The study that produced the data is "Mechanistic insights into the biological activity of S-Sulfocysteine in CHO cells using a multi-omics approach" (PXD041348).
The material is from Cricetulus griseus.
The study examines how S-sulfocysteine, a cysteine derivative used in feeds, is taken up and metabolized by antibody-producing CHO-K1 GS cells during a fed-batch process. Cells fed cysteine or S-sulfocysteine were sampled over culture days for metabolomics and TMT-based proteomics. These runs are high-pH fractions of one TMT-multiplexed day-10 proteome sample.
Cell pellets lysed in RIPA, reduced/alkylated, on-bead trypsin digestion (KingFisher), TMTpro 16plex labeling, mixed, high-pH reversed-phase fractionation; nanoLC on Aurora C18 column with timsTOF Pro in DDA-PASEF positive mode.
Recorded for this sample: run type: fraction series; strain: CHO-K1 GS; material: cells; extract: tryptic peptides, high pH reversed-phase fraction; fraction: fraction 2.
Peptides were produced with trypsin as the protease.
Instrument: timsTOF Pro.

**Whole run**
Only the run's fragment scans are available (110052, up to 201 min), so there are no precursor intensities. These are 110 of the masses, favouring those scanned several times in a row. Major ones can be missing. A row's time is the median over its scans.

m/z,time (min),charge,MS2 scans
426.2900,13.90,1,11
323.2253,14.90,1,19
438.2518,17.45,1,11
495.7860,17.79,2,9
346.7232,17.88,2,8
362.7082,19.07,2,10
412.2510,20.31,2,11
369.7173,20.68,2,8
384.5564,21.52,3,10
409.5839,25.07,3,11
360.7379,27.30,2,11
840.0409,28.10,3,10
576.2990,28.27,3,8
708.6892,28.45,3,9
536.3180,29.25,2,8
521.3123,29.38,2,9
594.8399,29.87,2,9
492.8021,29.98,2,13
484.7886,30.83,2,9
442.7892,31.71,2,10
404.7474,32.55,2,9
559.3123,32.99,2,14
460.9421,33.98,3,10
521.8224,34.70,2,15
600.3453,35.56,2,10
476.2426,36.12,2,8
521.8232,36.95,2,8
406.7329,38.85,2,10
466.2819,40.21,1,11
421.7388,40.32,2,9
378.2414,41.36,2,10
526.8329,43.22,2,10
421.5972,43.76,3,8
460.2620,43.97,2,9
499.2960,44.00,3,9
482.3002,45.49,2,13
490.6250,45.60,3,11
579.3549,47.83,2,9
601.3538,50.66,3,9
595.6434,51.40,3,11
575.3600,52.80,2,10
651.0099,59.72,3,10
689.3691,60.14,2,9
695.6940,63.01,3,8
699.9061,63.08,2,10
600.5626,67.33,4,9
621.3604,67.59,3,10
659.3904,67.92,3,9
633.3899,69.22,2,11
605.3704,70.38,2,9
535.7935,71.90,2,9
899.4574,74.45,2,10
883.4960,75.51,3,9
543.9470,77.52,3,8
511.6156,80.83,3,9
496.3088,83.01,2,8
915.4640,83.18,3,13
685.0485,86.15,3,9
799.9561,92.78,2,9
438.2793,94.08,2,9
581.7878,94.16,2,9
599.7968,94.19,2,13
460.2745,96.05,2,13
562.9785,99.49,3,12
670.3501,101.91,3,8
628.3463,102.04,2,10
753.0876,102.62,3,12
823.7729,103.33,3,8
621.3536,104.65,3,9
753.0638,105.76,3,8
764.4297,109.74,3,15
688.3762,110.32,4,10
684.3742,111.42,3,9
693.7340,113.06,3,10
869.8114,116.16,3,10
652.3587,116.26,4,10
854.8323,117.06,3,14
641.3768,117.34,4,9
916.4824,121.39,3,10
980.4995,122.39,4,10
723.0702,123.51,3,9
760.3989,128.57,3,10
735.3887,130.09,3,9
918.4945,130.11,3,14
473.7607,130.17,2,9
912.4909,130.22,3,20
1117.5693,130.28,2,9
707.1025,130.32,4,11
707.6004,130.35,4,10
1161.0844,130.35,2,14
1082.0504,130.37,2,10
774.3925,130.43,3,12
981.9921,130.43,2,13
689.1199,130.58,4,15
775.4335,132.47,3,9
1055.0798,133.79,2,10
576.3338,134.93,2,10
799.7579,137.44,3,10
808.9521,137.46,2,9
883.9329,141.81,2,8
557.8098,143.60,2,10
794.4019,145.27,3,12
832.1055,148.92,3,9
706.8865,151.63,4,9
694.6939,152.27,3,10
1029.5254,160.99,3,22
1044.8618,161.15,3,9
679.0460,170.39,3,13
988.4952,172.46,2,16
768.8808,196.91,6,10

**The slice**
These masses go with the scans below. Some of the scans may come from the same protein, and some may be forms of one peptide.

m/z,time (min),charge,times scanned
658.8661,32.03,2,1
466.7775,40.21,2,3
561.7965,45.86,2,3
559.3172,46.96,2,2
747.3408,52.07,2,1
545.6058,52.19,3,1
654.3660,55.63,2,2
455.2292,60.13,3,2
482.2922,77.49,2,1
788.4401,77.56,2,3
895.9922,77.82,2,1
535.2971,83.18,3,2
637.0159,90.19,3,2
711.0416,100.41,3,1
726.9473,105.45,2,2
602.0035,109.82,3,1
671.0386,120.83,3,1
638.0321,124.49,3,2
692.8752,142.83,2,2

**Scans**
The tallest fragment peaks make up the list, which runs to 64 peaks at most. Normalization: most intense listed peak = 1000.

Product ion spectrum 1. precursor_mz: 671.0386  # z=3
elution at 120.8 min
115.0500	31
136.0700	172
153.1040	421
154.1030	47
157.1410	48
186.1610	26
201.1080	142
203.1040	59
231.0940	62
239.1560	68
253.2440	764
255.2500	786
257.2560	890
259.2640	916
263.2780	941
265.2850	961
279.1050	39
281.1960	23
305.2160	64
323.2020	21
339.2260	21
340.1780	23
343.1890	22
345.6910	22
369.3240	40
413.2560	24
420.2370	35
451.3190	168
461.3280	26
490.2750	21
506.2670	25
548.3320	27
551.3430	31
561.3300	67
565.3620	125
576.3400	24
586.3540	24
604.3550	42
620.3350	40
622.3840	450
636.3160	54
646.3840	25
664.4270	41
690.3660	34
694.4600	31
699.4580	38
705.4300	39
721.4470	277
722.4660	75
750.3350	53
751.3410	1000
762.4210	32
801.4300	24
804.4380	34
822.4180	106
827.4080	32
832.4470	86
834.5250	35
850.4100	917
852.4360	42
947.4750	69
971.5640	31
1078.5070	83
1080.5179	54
Ions assigned: 451.3190 = y1+, 565.3620 = y2+, 622.3840 = y3+, 721.4470 = y4+, 420.2370 = b1+, 636.3160 = b3+, 751.3410 = b4+, 850.4100 = b5+, 1078.5070 = b7+, 548.3320 = y2-NH3+, 822.4180 = a5+, 305.2160 = tag ion
Suggested sequence: (tmtpro)-DSEDVPMVLVGNK(tmtpro) (confidence 99%)
From: small monomeric GTPase (Kras, A0A9J7GHM7)

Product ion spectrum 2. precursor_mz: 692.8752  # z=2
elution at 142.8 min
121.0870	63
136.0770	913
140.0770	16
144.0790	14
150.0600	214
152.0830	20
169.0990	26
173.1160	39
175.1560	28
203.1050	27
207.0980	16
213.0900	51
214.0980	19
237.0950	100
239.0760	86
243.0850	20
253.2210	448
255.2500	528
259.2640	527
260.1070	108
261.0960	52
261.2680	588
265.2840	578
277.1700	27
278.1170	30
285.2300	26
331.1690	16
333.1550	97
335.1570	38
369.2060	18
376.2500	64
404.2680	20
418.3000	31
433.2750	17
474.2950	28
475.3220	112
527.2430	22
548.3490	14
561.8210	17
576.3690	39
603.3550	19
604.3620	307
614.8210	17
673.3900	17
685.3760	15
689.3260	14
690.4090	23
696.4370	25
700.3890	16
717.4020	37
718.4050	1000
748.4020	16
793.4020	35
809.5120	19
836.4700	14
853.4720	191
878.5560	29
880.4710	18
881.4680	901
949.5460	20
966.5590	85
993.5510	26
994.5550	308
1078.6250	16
Ions assigned: 150.0600 = y1+, 278.1170 = y2+, 376.2500 = b1+, 475.3220 = b2+, 604.3620 = b3+, 718.4050 = b4+, 881.4680 = b5+, 994.5550 = b6+, 260.1070 = y2-H2O+, 700.3890 = b4-H2O+, 576.3690 = a3+, 690.4090 = a4+, 853.4720 = a5+, 966.5590 = a6+, 136.0770 = imm(Y)
Suggested sequence: (tmtpro)-AVENYLIQM (confidence 99%)
From: Programmed cell death protein 5 (Pdcd5, A0A8C2M9Q6)

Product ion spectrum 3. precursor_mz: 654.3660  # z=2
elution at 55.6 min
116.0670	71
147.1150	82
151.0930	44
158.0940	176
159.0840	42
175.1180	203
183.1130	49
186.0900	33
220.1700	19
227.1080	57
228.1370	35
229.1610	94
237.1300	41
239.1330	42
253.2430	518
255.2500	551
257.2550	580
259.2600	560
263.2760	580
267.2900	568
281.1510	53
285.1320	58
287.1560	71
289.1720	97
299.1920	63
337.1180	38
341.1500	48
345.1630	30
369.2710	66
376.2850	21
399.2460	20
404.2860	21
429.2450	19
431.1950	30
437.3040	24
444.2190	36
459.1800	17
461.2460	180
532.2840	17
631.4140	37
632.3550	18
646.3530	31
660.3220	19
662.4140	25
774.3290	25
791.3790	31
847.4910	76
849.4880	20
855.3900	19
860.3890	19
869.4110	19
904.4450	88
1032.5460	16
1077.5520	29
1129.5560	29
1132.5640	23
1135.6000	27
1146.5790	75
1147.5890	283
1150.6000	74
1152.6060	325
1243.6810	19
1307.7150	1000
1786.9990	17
Ions assigned: 175.1180 = y1+, 461.2460 = y4+, 791.3790 = y7+, 904.4450 = y8+, 404.2860 = b1+, 631.4140 = b3+, 847.4910 = b5+, 1032.5460 = b7+, 158.0940 = y1-NH3+, 444.2190 = y4-NH3+, 774.3290 = y7-NH3+, 376.2850 = a1+
Suggested sequence: (tmtpro)-VLNTDQGTR (confidence 90%)
From: Serine/threonine-protein kinase DCLK2 (I79_011199, G3HKH3)

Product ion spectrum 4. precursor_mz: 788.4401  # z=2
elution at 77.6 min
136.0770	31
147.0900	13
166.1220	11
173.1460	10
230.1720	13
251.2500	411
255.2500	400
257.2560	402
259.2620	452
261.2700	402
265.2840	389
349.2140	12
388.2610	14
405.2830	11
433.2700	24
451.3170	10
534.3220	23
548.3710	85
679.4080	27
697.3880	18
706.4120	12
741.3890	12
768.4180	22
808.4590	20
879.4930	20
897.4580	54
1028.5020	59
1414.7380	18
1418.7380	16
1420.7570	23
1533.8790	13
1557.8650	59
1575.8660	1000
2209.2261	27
Ions assigned: 451.3170 = y1+, 548.3710 = y2+, 679.4080 = y3+, 808.4590 = y4+, 879.4930 = y5+, 433.2700 = b1+, 534.3220 = b2+, 697.3880 = b3+, 768.4180 = b4+, 897.4580 = b5+, 1028.5020 = b6+, 405.2830 = a1+, 1575.8660 = precursor+, 136.0770 = imm(Y)
Suggested sequence: (tmtpro)-QTYAEMPK(tmtpro) (confidence 90%)
From: Inosine triphosphate pyrophosphatase (Itpa, A0A9J7G5M3)

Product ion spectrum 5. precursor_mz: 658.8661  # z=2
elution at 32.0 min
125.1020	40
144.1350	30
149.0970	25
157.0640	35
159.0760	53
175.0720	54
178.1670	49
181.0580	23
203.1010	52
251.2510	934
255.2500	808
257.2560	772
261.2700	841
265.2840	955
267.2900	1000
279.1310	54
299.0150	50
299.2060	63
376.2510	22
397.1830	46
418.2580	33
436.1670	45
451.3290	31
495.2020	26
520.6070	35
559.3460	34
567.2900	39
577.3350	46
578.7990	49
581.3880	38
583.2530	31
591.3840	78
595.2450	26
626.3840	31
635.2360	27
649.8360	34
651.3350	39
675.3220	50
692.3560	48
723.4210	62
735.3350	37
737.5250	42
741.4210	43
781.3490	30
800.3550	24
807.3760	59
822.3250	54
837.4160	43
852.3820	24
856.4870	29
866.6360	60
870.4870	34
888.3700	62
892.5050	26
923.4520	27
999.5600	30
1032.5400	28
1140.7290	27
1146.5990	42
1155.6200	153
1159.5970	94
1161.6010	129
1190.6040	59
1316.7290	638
Ions assigned: none
Suggested sequence: no confident match

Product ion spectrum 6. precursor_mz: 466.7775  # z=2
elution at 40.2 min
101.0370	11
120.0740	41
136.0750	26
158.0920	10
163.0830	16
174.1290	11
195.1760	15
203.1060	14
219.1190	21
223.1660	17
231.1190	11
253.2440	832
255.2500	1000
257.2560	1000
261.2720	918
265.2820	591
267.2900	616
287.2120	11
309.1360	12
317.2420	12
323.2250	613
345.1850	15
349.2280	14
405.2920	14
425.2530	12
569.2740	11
Ions assigned: none
Suggested sequence: unknown

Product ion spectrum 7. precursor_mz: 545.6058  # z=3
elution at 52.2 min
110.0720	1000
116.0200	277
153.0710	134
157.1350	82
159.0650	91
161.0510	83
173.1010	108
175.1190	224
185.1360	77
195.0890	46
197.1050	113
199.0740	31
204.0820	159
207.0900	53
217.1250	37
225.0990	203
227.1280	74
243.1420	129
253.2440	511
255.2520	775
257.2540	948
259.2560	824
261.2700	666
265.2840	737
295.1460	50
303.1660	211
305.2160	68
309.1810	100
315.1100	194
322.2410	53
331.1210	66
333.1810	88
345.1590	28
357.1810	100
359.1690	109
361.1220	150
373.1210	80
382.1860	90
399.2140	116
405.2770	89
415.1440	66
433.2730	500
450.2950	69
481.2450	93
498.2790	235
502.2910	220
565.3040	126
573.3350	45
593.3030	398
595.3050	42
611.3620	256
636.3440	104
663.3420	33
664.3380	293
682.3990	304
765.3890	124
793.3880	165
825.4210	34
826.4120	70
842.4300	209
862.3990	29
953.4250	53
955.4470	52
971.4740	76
Ions assigned: 175.1190 = y1+, 399.2140 = y3+, 498.2790 = y4+, 611.3620 = y5+, 682.3990 = y6+, 842.4300 = y7+, 971.4740 = y8+, 433.2730 = b1+, 593.3030 = b2+, 664.3380 = b3+, 793.3880 = b4+, 382.1860 = y3-NH3+, 405.2770 = a1+, 565.3040 = a2+, 636.3440 = a3+, 765.3890 = a4+, 345.1590 = int(C(cam)AL), 110.0720 = imm(H), 305.2160 = tag ion
Suggested sequence: (tmtpro)-QC(cam)AEC(cam)ALVSHR (confidence 99%)
From: Zinc finger FYVE domain-containing protein 21 isoform X1 (LOC113836160, A0A9J7G332)

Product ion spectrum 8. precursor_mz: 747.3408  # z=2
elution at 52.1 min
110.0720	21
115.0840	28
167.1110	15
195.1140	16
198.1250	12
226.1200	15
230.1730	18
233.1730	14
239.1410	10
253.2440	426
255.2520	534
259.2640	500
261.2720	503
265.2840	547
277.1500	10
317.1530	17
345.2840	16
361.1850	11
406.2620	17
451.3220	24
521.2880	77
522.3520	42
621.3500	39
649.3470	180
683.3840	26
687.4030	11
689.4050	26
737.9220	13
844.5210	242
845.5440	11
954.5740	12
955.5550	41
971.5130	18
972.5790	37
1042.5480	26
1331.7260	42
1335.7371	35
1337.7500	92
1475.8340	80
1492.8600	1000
Ions assigned: none
Suggested sequence: no peptide assigned
A peptide near this m/z would explain some peaks: (tmtpro)-TDQPPQAK(tmtpro), charge 2, m/z 746.93; its peaks: 451.3220 = y1+, 521.2880 = b2+, 649.3470 = b3+, 844.5210 = y5+, 971.5130 = b6+, 972.5790 = y6+, 1042.5480 = b7+

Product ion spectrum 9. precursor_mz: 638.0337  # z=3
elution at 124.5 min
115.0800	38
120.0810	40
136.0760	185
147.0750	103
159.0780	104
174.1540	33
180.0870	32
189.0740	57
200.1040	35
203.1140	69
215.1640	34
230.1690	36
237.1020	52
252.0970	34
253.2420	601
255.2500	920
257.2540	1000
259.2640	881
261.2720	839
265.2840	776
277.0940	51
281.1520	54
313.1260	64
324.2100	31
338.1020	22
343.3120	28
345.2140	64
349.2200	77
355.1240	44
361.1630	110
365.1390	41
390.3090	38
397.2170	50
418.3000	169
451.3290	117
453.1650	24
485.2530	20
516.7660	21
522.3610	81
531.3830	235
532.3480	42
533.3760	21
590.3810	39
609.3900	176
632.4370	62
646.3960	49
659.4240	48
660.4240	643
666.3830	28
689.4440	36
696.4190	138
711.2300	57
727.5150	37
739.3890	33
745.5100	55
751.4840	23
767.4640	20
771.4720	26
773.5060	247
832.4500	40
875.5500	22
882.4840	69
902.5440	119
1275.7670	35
Ions assigned: 522.3610 = y2+, 609.3900 = y3+, 696.4190 = y4+, 767.4640 = y5+, 882.4840 = y6+, 418.3000 = b1+, 531.3830 = b2+, 660.4240 = b3+, 773.5060 = b4+, 902.5440 = b5+, 739.3890 = y11-NH3++, 390.3090 = a1+, 632.4370 = a3+, 745.5100 = a4+
Suggested sequence: (tmtpro)-LLELEQDASSAK(tmtpro) (confidence 99%)
From: Wings apart-like protein homolog (Wapl, A0A8C2QMA5)

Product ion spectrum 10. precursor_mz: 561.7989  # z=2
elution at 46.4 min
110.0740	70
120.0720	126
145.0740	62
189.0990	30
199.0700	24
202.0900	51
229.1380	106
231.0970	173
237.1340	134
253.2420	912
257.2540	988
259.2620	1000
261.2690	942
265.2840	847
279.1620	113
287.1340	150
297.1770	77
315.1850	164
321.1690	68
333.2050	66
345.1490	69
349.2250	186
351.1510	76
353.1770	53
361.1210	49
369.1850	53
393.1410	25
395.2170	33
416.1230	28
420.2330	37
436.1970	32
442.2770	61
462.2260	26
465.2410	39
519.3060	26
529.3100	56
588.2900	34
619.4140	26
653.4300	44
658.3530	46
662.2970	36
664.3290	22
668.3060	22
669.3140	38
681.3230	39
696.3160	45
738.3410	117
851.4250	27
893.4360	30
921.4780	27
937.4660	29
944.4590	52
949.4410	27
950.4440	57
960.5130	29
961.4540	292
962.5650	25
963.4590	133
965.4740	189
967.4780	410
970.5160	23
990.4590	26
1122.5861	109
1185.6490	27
Ions assigned: 442.2770 = y4+, 529.3100 = y5+, 658.3530 = y6+, 465.2410 = b1+, 681.3230 = b3+, 738.3410 = b4+, 851.4250 = b5+, 321.1690 = y6-NH3++, 1122.5861 = precursor+
Suggested sequence: (tmtpro)-C(cam)ESGLPR (confidence 90%)
From: Neuronal pentraxin receptor isoform X2 (Nptxr, A0A9J7FHX9)

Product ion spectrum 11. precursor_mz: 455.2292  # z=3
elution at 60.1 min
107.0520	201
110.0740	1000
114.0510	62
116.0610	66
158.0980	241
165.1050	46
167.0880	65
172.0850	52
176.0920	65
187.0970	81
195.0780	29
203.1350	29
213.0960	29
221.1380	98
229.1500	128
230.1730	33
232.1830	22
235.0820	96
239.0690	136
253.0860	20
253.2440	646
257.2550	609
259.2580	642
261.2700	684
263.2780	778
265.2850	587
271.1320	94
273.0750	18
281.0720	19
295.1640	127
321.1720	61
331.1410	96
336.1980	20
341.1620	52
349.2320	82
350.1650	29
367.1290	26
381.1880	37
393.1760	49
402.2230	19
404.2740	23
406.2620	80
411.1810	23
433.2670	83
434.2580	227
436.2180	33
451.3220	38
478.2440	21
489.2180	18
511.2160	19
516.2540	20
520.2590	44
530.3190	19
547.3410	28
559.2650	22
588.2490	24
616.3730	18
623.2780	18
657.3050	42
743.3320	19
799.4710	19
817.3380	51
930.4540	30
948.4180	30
Ions assigned: 520.2590 = y4+, 657.3050 = y5+, 817.3380 = y6+, 434.2580 = b1+, 547.3410 = b2+, 406.2620 = a1+, 110.0740 = imm(H)
Suggested sequence: (tmtpro)-EIC(cam)HMVDR (confidence 90%)
From: 1-acylglycerol-3-phosphate O-acyltransferase ABHD5 (H671_4g12878, A0A061I386)

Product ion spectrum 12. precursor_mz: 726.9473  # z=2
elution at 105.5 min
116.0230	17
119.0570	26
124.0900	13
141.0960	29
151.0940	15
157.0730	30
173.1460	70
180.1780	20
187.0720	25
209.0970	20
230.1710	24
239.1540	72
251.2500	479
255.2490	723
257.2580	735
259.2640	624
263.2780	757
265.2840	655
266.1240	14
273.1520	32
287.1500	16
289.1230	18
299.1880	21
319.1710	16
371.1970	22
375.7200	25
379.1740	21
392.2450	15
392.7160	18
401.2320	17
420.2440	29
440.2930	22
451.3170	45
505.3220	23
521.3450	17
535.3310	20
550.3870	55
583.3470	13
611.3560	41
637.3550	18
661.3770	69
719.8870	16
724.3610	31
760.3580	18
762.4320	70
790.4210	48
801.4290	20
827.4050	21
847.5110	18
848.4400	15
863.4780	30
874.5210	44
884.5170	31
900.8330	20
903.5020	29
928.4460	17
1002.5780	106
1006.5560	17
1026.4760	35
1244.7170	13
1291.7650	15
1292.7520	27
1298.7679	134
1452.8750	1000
Ions assigned: 451.3170 = y1+, 550.3870 = y2+, 420.2440 = b1+, 661.3770 = b3+, 790.4210 = b4+, 903.5020 = b5+, 1002.5780 = b6+, 392.2450 = a1+, 505.3220 = a2+, 762.4320 = a4+, 1452.8750 = precursor+
Suggested sequence: (tmtpro)-DIQELVK(tmtpro) (confidence 25%); or (tmtpro)-VEGAEIVK(tmtpro) (confidence 20%); or none of these (confidence 55%)
Another sequence also explains some of the peaks.
From: Serine/threonine-protein kinase DCLK2 (I79_011199, G3HKH3), if the peptide is right

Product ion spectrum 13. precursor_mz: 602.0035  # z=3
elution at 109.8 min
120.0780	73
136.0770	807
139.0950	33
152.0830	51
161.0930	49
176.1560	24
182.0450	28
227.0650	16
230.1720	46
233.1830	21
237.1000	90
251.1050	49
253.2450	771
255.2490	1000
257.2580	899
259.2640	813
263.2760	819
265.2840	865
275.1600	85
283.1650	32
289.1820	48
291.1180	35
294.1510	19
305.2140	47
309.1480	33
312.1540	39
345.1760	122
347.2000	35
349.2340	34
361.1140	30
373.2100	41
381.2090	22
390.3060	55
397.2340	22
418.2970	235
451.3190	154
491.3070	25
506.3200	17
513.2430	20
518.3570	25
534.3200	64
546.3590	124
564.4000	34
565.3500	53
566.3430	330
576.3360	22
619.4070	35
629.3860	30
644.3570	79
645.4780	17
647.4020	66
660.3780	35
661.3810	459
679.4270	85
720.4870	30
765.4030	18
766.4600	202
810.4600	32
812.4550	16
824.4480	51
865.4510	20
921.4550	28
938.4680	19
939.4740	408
Ions assigned: 451.3190 = y1+, 566.3430 = y2+, 679.4270 = y3+, 766.4600 = y4+, 418.2970 = b1+, 546.3590 = b2+, 661.3810 = b3+, 824.4480 = b4+, 939.4740 = b5+, 275.1600 = y2-NH3++, 644.3570 = b3-NH3+, 921.4550 = b5-H2O+, 390.3060 = a1+, 518.3570 = a2+, 136.0770 = imm(Y), 305.2140 = tag ion
Suggested sequence: (tmtpro)-IQDYDVSLDK(tmtpro) (confidence 99%)
From: Ubiquitin carboxyl-terminal hydrolase 7 (Usp7, A0A8C2MFR0)

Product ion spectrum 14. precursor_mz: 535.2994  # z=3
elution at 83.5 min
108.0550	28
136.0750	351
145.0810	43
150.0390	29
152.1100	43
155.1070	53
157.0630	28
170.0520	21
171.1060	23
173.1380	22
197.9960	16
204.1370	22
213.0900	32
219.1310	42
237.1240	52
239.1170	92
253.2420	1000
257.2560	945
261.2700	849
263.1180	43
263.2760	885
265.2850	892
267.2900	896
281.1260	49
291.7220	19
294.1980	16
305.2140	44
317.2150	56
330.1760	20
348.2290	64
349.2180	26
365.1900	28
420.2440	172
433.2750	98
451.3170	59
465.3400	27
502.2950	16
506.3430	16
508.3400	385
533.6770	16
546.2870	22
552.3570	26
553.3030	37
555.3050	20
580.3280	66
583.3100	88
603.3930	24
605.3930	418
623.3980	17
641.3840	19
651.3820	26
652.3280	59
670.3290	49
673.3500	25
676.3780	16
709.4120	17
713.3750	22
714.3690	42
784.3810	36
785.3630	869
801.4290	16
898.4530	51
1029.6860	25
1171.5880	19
Ions assigned: 451.3170 = y1+, 508.3400 = y2+, 605.3930 = y3+, 420.2440 = b1+, 583.3100 = b2+, 670.3290 = b3+, 785.3630 = b4+, 898.4530 = b5+, 502.2950 = y7-H2O++, 652.3280 = b3-H2O+, 555.3050 = a2+, 136.0750 = imm(Y), 305.2140 = tag ion
Suggested sequence: (tmtpro)-DYSDITPGK(tmtpro) (confidence 99%)
From: Transcription initiation factor IIE subunit beta (Gtf2e2, G3H610)

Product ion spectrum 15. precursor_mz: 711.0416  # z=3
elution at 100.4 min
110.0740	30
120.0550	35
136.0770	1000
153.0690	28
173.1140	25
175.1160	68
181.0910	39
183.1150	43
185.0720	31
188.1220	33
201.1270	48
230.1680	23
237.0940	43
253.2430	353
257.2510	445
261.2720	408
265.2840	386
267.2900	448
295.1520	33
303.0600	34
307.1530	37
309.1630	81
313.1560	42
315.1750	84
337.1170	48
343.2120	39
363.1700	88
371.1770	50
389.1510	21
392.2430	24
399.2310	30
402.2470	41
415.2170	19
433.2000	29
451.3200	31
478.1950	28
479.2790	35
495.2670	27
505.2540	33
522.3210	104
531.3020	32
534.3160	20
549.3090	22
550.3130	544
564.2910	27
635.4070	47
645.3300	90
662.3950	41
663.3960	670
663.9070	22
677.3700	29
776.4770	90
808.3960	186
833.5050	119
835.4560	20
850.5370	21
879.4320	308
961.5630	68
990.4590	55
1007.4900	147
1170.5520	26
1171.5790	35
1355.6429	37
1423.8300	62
Ions assigned: 175.1160 = y1+, 402.2470 = y3+, 645.3300 = y5+, 808.3960 = y6+, 879.4320 = y7+, 1007.4900 = y8+, 1170.5520 = y9+, 1355.6429 = y11+, 392.2430 = b1+, 479.2790 = b2+, 550.3130 = b3+, 663.3960 = b4+, 776.4770 = b5+, 833.5050 = b6+, 961.5630 = b7+, 990.4590 = y8-NH3+, 522.3210 = a3+, 635.4070 = a4+, 478.1950 = int(AYNE), 136.0770 = imm(Y)
Suggested sequence: (tmtpro)-SSAILGQYQAYNEQVR (confidence 99%)
From: GDH/6PGL endoplasmic bifunctional protein (H6pd, A0A9J7JB88)

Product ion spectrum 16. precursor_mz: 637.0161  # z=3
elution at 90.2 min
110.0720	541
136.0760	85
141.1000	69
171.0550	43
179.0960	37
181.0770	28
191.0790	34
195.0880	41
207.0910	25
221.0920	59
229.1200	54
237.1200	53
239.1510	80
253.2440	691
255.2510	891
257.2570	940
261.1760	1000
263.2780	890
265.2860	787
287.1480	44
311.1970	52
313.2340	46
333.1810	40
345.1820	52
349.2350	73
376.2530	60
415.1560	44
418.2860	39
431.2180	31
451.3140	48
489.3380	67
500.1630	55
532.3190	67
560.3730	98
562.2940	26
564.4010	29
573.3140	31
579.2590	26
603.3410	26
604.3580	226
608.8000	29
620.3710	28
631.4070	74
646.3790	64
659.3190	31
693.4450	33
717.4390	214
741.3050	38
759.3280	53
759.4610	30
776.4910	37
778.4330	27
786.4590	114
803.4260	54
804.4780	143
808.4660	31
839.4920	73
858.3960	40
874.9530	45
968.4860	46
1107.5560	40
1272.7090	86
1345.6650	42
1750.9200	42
Ions assigned: 451.3140 = y1+, 564.4010 = y2+, 693.4450 = y3+, 808.4660 = y4+, 968.4860 = y5+, 604.3580 = b3+, 717.4390 = b4+, 804.4780 = b5+, 608.8000 = b8++, 786.4590 = b5-H2O+, 110.0720 = imm(H)
Suggested sequence: (tmtpro)-DLALSHC(cam)DELK(tmtpro) (confidence 99%)
From: GDH/6PGL endoplasmic bifunctional protein (H6pd, A0A9J7JB88)

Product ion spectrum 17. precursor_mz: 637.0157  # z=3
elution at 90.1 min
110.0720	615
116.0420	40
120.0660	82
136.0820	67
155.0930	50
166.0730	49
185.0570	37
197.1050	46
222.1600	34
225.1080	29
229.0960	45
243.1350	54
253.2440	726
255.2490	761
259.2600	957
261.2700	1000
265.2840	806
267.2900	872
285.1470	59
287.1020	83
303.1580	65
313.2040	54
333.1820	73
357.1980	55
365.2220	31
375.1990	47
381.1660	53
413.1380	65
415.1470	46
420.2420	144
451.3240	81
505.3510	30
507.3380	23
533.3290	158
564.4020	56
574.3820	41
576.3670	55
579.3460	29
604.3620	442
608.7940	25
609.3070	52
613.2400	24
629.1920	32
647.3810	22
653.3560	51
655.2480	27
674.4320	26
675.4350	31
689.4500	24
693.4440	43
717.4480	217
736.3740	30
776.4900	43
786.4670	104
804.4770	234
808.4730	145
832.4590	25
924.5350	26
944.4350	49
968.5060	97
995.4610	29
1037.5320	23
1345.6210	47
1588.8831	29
The same precursor as scan 16 and at about the same time. Shared peaks include that scan's b4+, b5+, b8++, y1+, y2+, y3+, y4+ and y5+.
Ions assigned: 451.3240 = y1+, 564.4020 = y2+, 693.4440 = y3+, 808.4730 = y4+, 968.5060 = y5+, 420.2420 = b1+, 533.3290 = b2+, 604.3620 = b3+, 717.4480 = b4+, 804.4770 = b5+, 608.7940 = b8++, 1345.6210 = b9+, 675.4350 = y3-H2O+, 786.4670 = b5-H2O+, 576.3670 = a3+, 689.4500 = a4+, 110.0720 = imm(H)
Suggested sequence: (tmtpro)-DLALSHC(cam)DELK(tmtpro) (confidence 99%)
From: GDH/6PGL endoplasmic bifunctional protein (H6pd, A0A9J7JB88)

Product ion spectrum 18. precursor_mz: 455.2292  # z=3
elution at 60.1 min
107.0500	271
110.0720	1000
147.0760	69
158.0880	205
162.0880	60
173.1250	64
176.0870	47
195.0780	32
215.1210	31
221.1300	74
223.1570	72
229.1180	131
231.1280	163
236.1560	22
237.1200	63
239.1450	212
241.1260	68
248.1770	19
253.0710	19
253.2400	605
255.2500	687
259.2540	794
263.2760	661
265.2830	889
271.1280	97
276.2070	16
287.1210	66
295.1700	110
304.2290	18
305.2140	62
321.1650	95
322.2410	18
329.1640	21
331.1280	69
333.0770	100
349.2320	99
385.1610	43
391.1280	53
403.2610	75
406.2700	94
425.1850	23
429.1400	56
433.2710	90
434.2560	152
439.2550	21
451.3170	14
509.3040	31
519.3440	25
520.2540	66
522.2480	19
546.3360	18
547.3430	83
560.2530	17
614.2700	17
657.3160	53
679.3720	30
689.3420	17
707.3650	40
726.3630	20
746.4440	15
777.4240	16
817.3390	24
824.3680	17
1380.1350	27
The same precursor as scan 11 and at about the same time. The peaks in common include that scan's b1+, b2+, y4+, y5+ and y6+.
Ions assigned: 520.2540 = y4+, 657.3160 = y5+, 329.1640 = y5++, 817.3390 = y6+, 434.2560 = b1+, 547.3430 = b2+, 707.3650 = b3+, 406.2700 = a1+, 519.3440 = a2+, 679.3720 = a3+, 110.0720 = imm(H), 305.2140 = tag ion
Suggested sequence: (tmtpro)-EIC(cam)HMVDR (confidence 90%)
From: 1-acylglycerol-3-phosphate O-acyltransferase ABHD5 (H671_4g12878, A0A061I386)

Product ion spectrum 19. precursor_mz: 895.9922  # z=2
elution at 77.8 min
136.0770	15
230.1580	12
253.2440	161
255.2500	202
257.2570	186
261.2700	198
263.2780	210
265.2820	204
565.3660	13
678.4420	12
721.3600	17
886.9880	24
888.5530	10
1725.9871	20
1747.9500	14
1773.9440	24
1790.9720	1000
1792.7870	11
Ions assigned: 565.3660 = y2+, 678.4420 = y3+, 721.3600 = b4+, 886.9880 = precursor-H2O++, 1790.9720 = precursor+, 136.0770 = imm(Y)
Suggested sequence: (tmtpro)-TAEDYQTLNK(tmtpro) (confidence 90%)
From: GDH/6PGL endoplasmic bifunctional protein (H6pd, A0A9J7JB88)

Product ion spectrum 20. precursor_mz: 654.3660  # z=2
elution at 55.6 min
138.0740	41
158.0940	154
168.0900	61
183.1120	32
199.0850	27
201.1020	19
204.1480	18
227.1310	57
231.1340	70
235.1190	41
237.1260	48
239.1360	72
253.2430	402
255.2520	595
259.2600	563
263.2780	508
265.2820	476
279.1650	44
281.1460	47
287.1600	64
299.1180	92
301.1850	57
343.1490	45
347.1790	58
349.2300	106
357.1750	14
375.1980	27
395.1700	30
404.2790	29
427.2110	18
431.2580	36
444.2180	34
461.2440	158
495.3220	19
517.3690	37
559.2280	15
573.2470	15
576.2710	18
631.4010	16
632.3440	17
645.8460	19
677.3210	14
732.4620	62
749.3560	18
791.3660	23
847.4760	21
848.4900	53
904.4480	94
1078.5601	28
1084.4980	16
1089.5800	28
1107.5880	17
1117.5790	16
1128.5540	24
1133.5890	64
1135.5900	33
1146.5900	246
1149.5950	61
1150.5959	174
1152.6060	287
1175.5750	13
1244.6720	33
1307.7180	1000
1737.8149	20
Same precursor as scan 3 and at about the same time. Shared peaks include scan 3's b1+, b3+, b5+, y4+, y7+ and y8+.
Ions assigned: 461.2440 = y4+, 576.2710 = y5+, 677.3210 = y6+, 791.3660 = y7+, 904.4480 = y8+, 404.2790 = b1+, 517.3690 = b2+, 631.4010 = b3+, 732.4620 = b4+, 847.4760 = b5+, 158.0940 = y1-NH3+, 444.2180 = y4-NH3+, 645.8460 = precursor-NH3++, 1307.7180 = precursor+
Suggested sequence: (tmtpro)-VLNTDQGTR (confidence 90%)
From: Serine/threonine-protein kinase DCLK2 (I79_011199, G3HKH3)

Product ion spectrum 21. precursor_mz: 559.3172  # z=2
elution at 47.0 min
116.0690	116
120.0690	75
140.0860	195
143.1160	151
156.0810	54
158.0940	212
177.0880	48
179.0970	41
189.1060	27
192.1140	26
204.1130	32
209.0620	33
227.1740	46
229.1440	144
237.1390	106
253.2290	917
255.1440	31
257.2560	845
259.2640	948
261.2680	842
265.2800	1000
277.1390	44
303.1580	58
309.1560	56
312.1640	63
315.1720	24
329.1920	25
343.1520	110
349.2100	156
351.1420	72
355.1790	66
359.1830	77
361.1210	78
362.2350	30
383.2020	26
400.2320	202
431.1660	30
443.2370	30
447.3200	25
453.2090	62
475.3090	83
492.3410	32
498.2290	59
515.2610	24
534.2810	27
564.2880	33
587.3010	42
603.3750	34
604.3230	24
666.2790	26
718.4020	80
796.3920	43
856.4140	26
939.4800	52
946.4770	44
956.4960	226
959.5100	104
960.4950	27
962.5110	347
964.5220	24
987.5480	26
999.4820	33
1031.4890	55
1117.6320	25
Ions assigned: 329.1920 = y3+, 400.2320 = y4+, 515.2610 = y5+, 362.2350 = b1+, 603.3750 = b3+, 718.4020 = b4+, 158.0940 = y1-NH3+, 255.1440 = y2-NH3+, 312.1640 = y3-NH3+, 383.2020 = y4-NH3+, 498.2290 = y5-NH3+, 447.3200 = a2+, 1117.6320 = precursor+
Suggested sequence: (tmtpro)-GLQDAGPR (confidence 90%)
From: Neuronal pentraxin receptor isoform X2 (Nptxr, A0A9J7FHX9)

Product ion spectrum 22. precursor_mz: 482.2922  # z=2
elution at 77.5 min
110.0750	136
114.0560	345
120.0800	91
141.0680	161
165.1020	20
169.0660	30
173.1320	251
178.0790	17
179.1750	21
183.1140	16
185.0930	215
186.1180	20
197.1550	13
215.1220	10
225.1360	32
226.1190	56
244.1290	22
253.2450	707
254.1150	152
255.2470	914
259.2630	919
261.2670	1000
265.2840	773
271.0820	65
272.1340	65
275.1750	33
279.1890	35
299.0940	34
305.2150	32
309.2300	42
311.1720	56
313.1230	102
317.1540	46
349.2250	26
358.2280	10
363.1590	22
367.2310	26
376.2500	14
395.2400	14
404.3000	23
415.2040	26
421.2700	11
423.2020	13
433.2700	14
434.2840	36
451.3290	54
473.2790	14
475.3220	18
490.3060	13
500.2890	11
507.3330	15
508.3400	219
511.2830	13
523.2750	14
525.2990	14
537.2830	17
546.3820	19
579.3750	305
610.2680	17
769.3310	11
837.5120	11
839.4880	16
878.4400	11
Ions assigned: 508.3400 = y2+, 579.3750 = y3+, 114.0560 = b1+, 185.0930 = b2+, 254.1150 = b3-H2O+, 244.1290 = a3+, 473.2790 = precursor-H2O++, 305.2150 = tag ion
Suggested sequence: (ac)-AASLAGK(tmtpro) (confidence 95%)
From: Inosine triphosphate pyrophosphatase (Itpa, A0A9J7G5M3)

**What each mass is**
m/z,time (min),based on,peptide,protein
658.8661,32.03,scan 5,unknown,-
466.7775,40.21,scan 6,unknown,-
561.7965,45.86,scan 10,(tmtpro)-C(cam)ESGLPR,Nptxr
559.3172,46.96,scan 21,(tmtpro)-GLQDAGPR,Nptxr
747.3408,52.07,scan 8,unknown,-
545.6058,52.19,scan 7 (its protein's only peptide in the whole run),(tmtpro)-QC(cam)AEC(cam)ALVSHR,Zinc finger FYVE domain-containing protein 21 isoform X1 (A0A9J7G332) (rests on one peptide)
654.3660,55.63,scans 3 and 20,(tmtpro)-VLNTDQGTR,Serine/threonine-protein kinase DCLK2 (G3HKH3)
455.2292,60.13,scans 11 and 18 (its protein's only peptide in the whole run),(tmtpro)-EIC(cam)HMVDR,1-acylglycerol-3-phosphate O-acyltransferase ABHD5 (A0A061I386) (rests on one peptide)
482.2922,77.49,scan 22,(ac)-AASLAGK(tmtpro),Itpa
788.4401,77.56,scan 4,(tmtpro)-QTYAEMPK(tmtpro),Itpa
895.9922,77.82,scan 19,(tmtpro)-TAEDYQTLNK(tmtpro),H6pd
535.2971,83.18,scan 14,(tmtpro)-DYSDITPGK(tmtpro),Gtf2e2
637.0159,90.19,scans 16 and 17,(tmtpro)-DLALSHC(cam)DELK(tmtpro),H6pd
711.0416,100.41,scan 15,(tmtpro)-SSAILGQYQAYNEQVR,H6pd
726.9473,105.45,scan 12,(tmtpro)-DIQELVK(tmtpro) (only a guess),"Serine/threonine-protein kinase DCLK2 (G3HKH3), if the peptide is right"
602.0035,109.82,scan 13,(tmtpro)-IQDYDVSLDK(tmtpro),Usp7
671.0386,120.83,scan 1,(tmtpro)-DSEDVPMVLVGNK(tmtpro),Kras
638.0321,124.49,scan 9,(tmtpro)-LLELEQDASSAK(tmtpro),Wapl
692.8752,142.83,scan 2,(tmtpro)-AVENYLIQM,Pdcd5

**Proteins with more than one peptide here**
- Scans 4 and 22: 2 peptides of Inosine triphosphate pyrophosphatase (Itpa, A0A9J7G5M3). These scans cover residues 2-8 and 162-169 of its 198 residues.
- Scans 10 and 21: 2 peptides of Neuronal pentraxin receptor isoform X2 (Nptxr, A0A9J7FHX9). These scans cover residues 291-305 of its 627 residues.
- Scans 15, 16, 17 and 19: 3 peptides of GDH/6PGL endoplasmic bifunctional protein (H6pd, A0A9J7JB88). These scans cover residues 94-104, 118-127 and 311-326 of its 797 residues.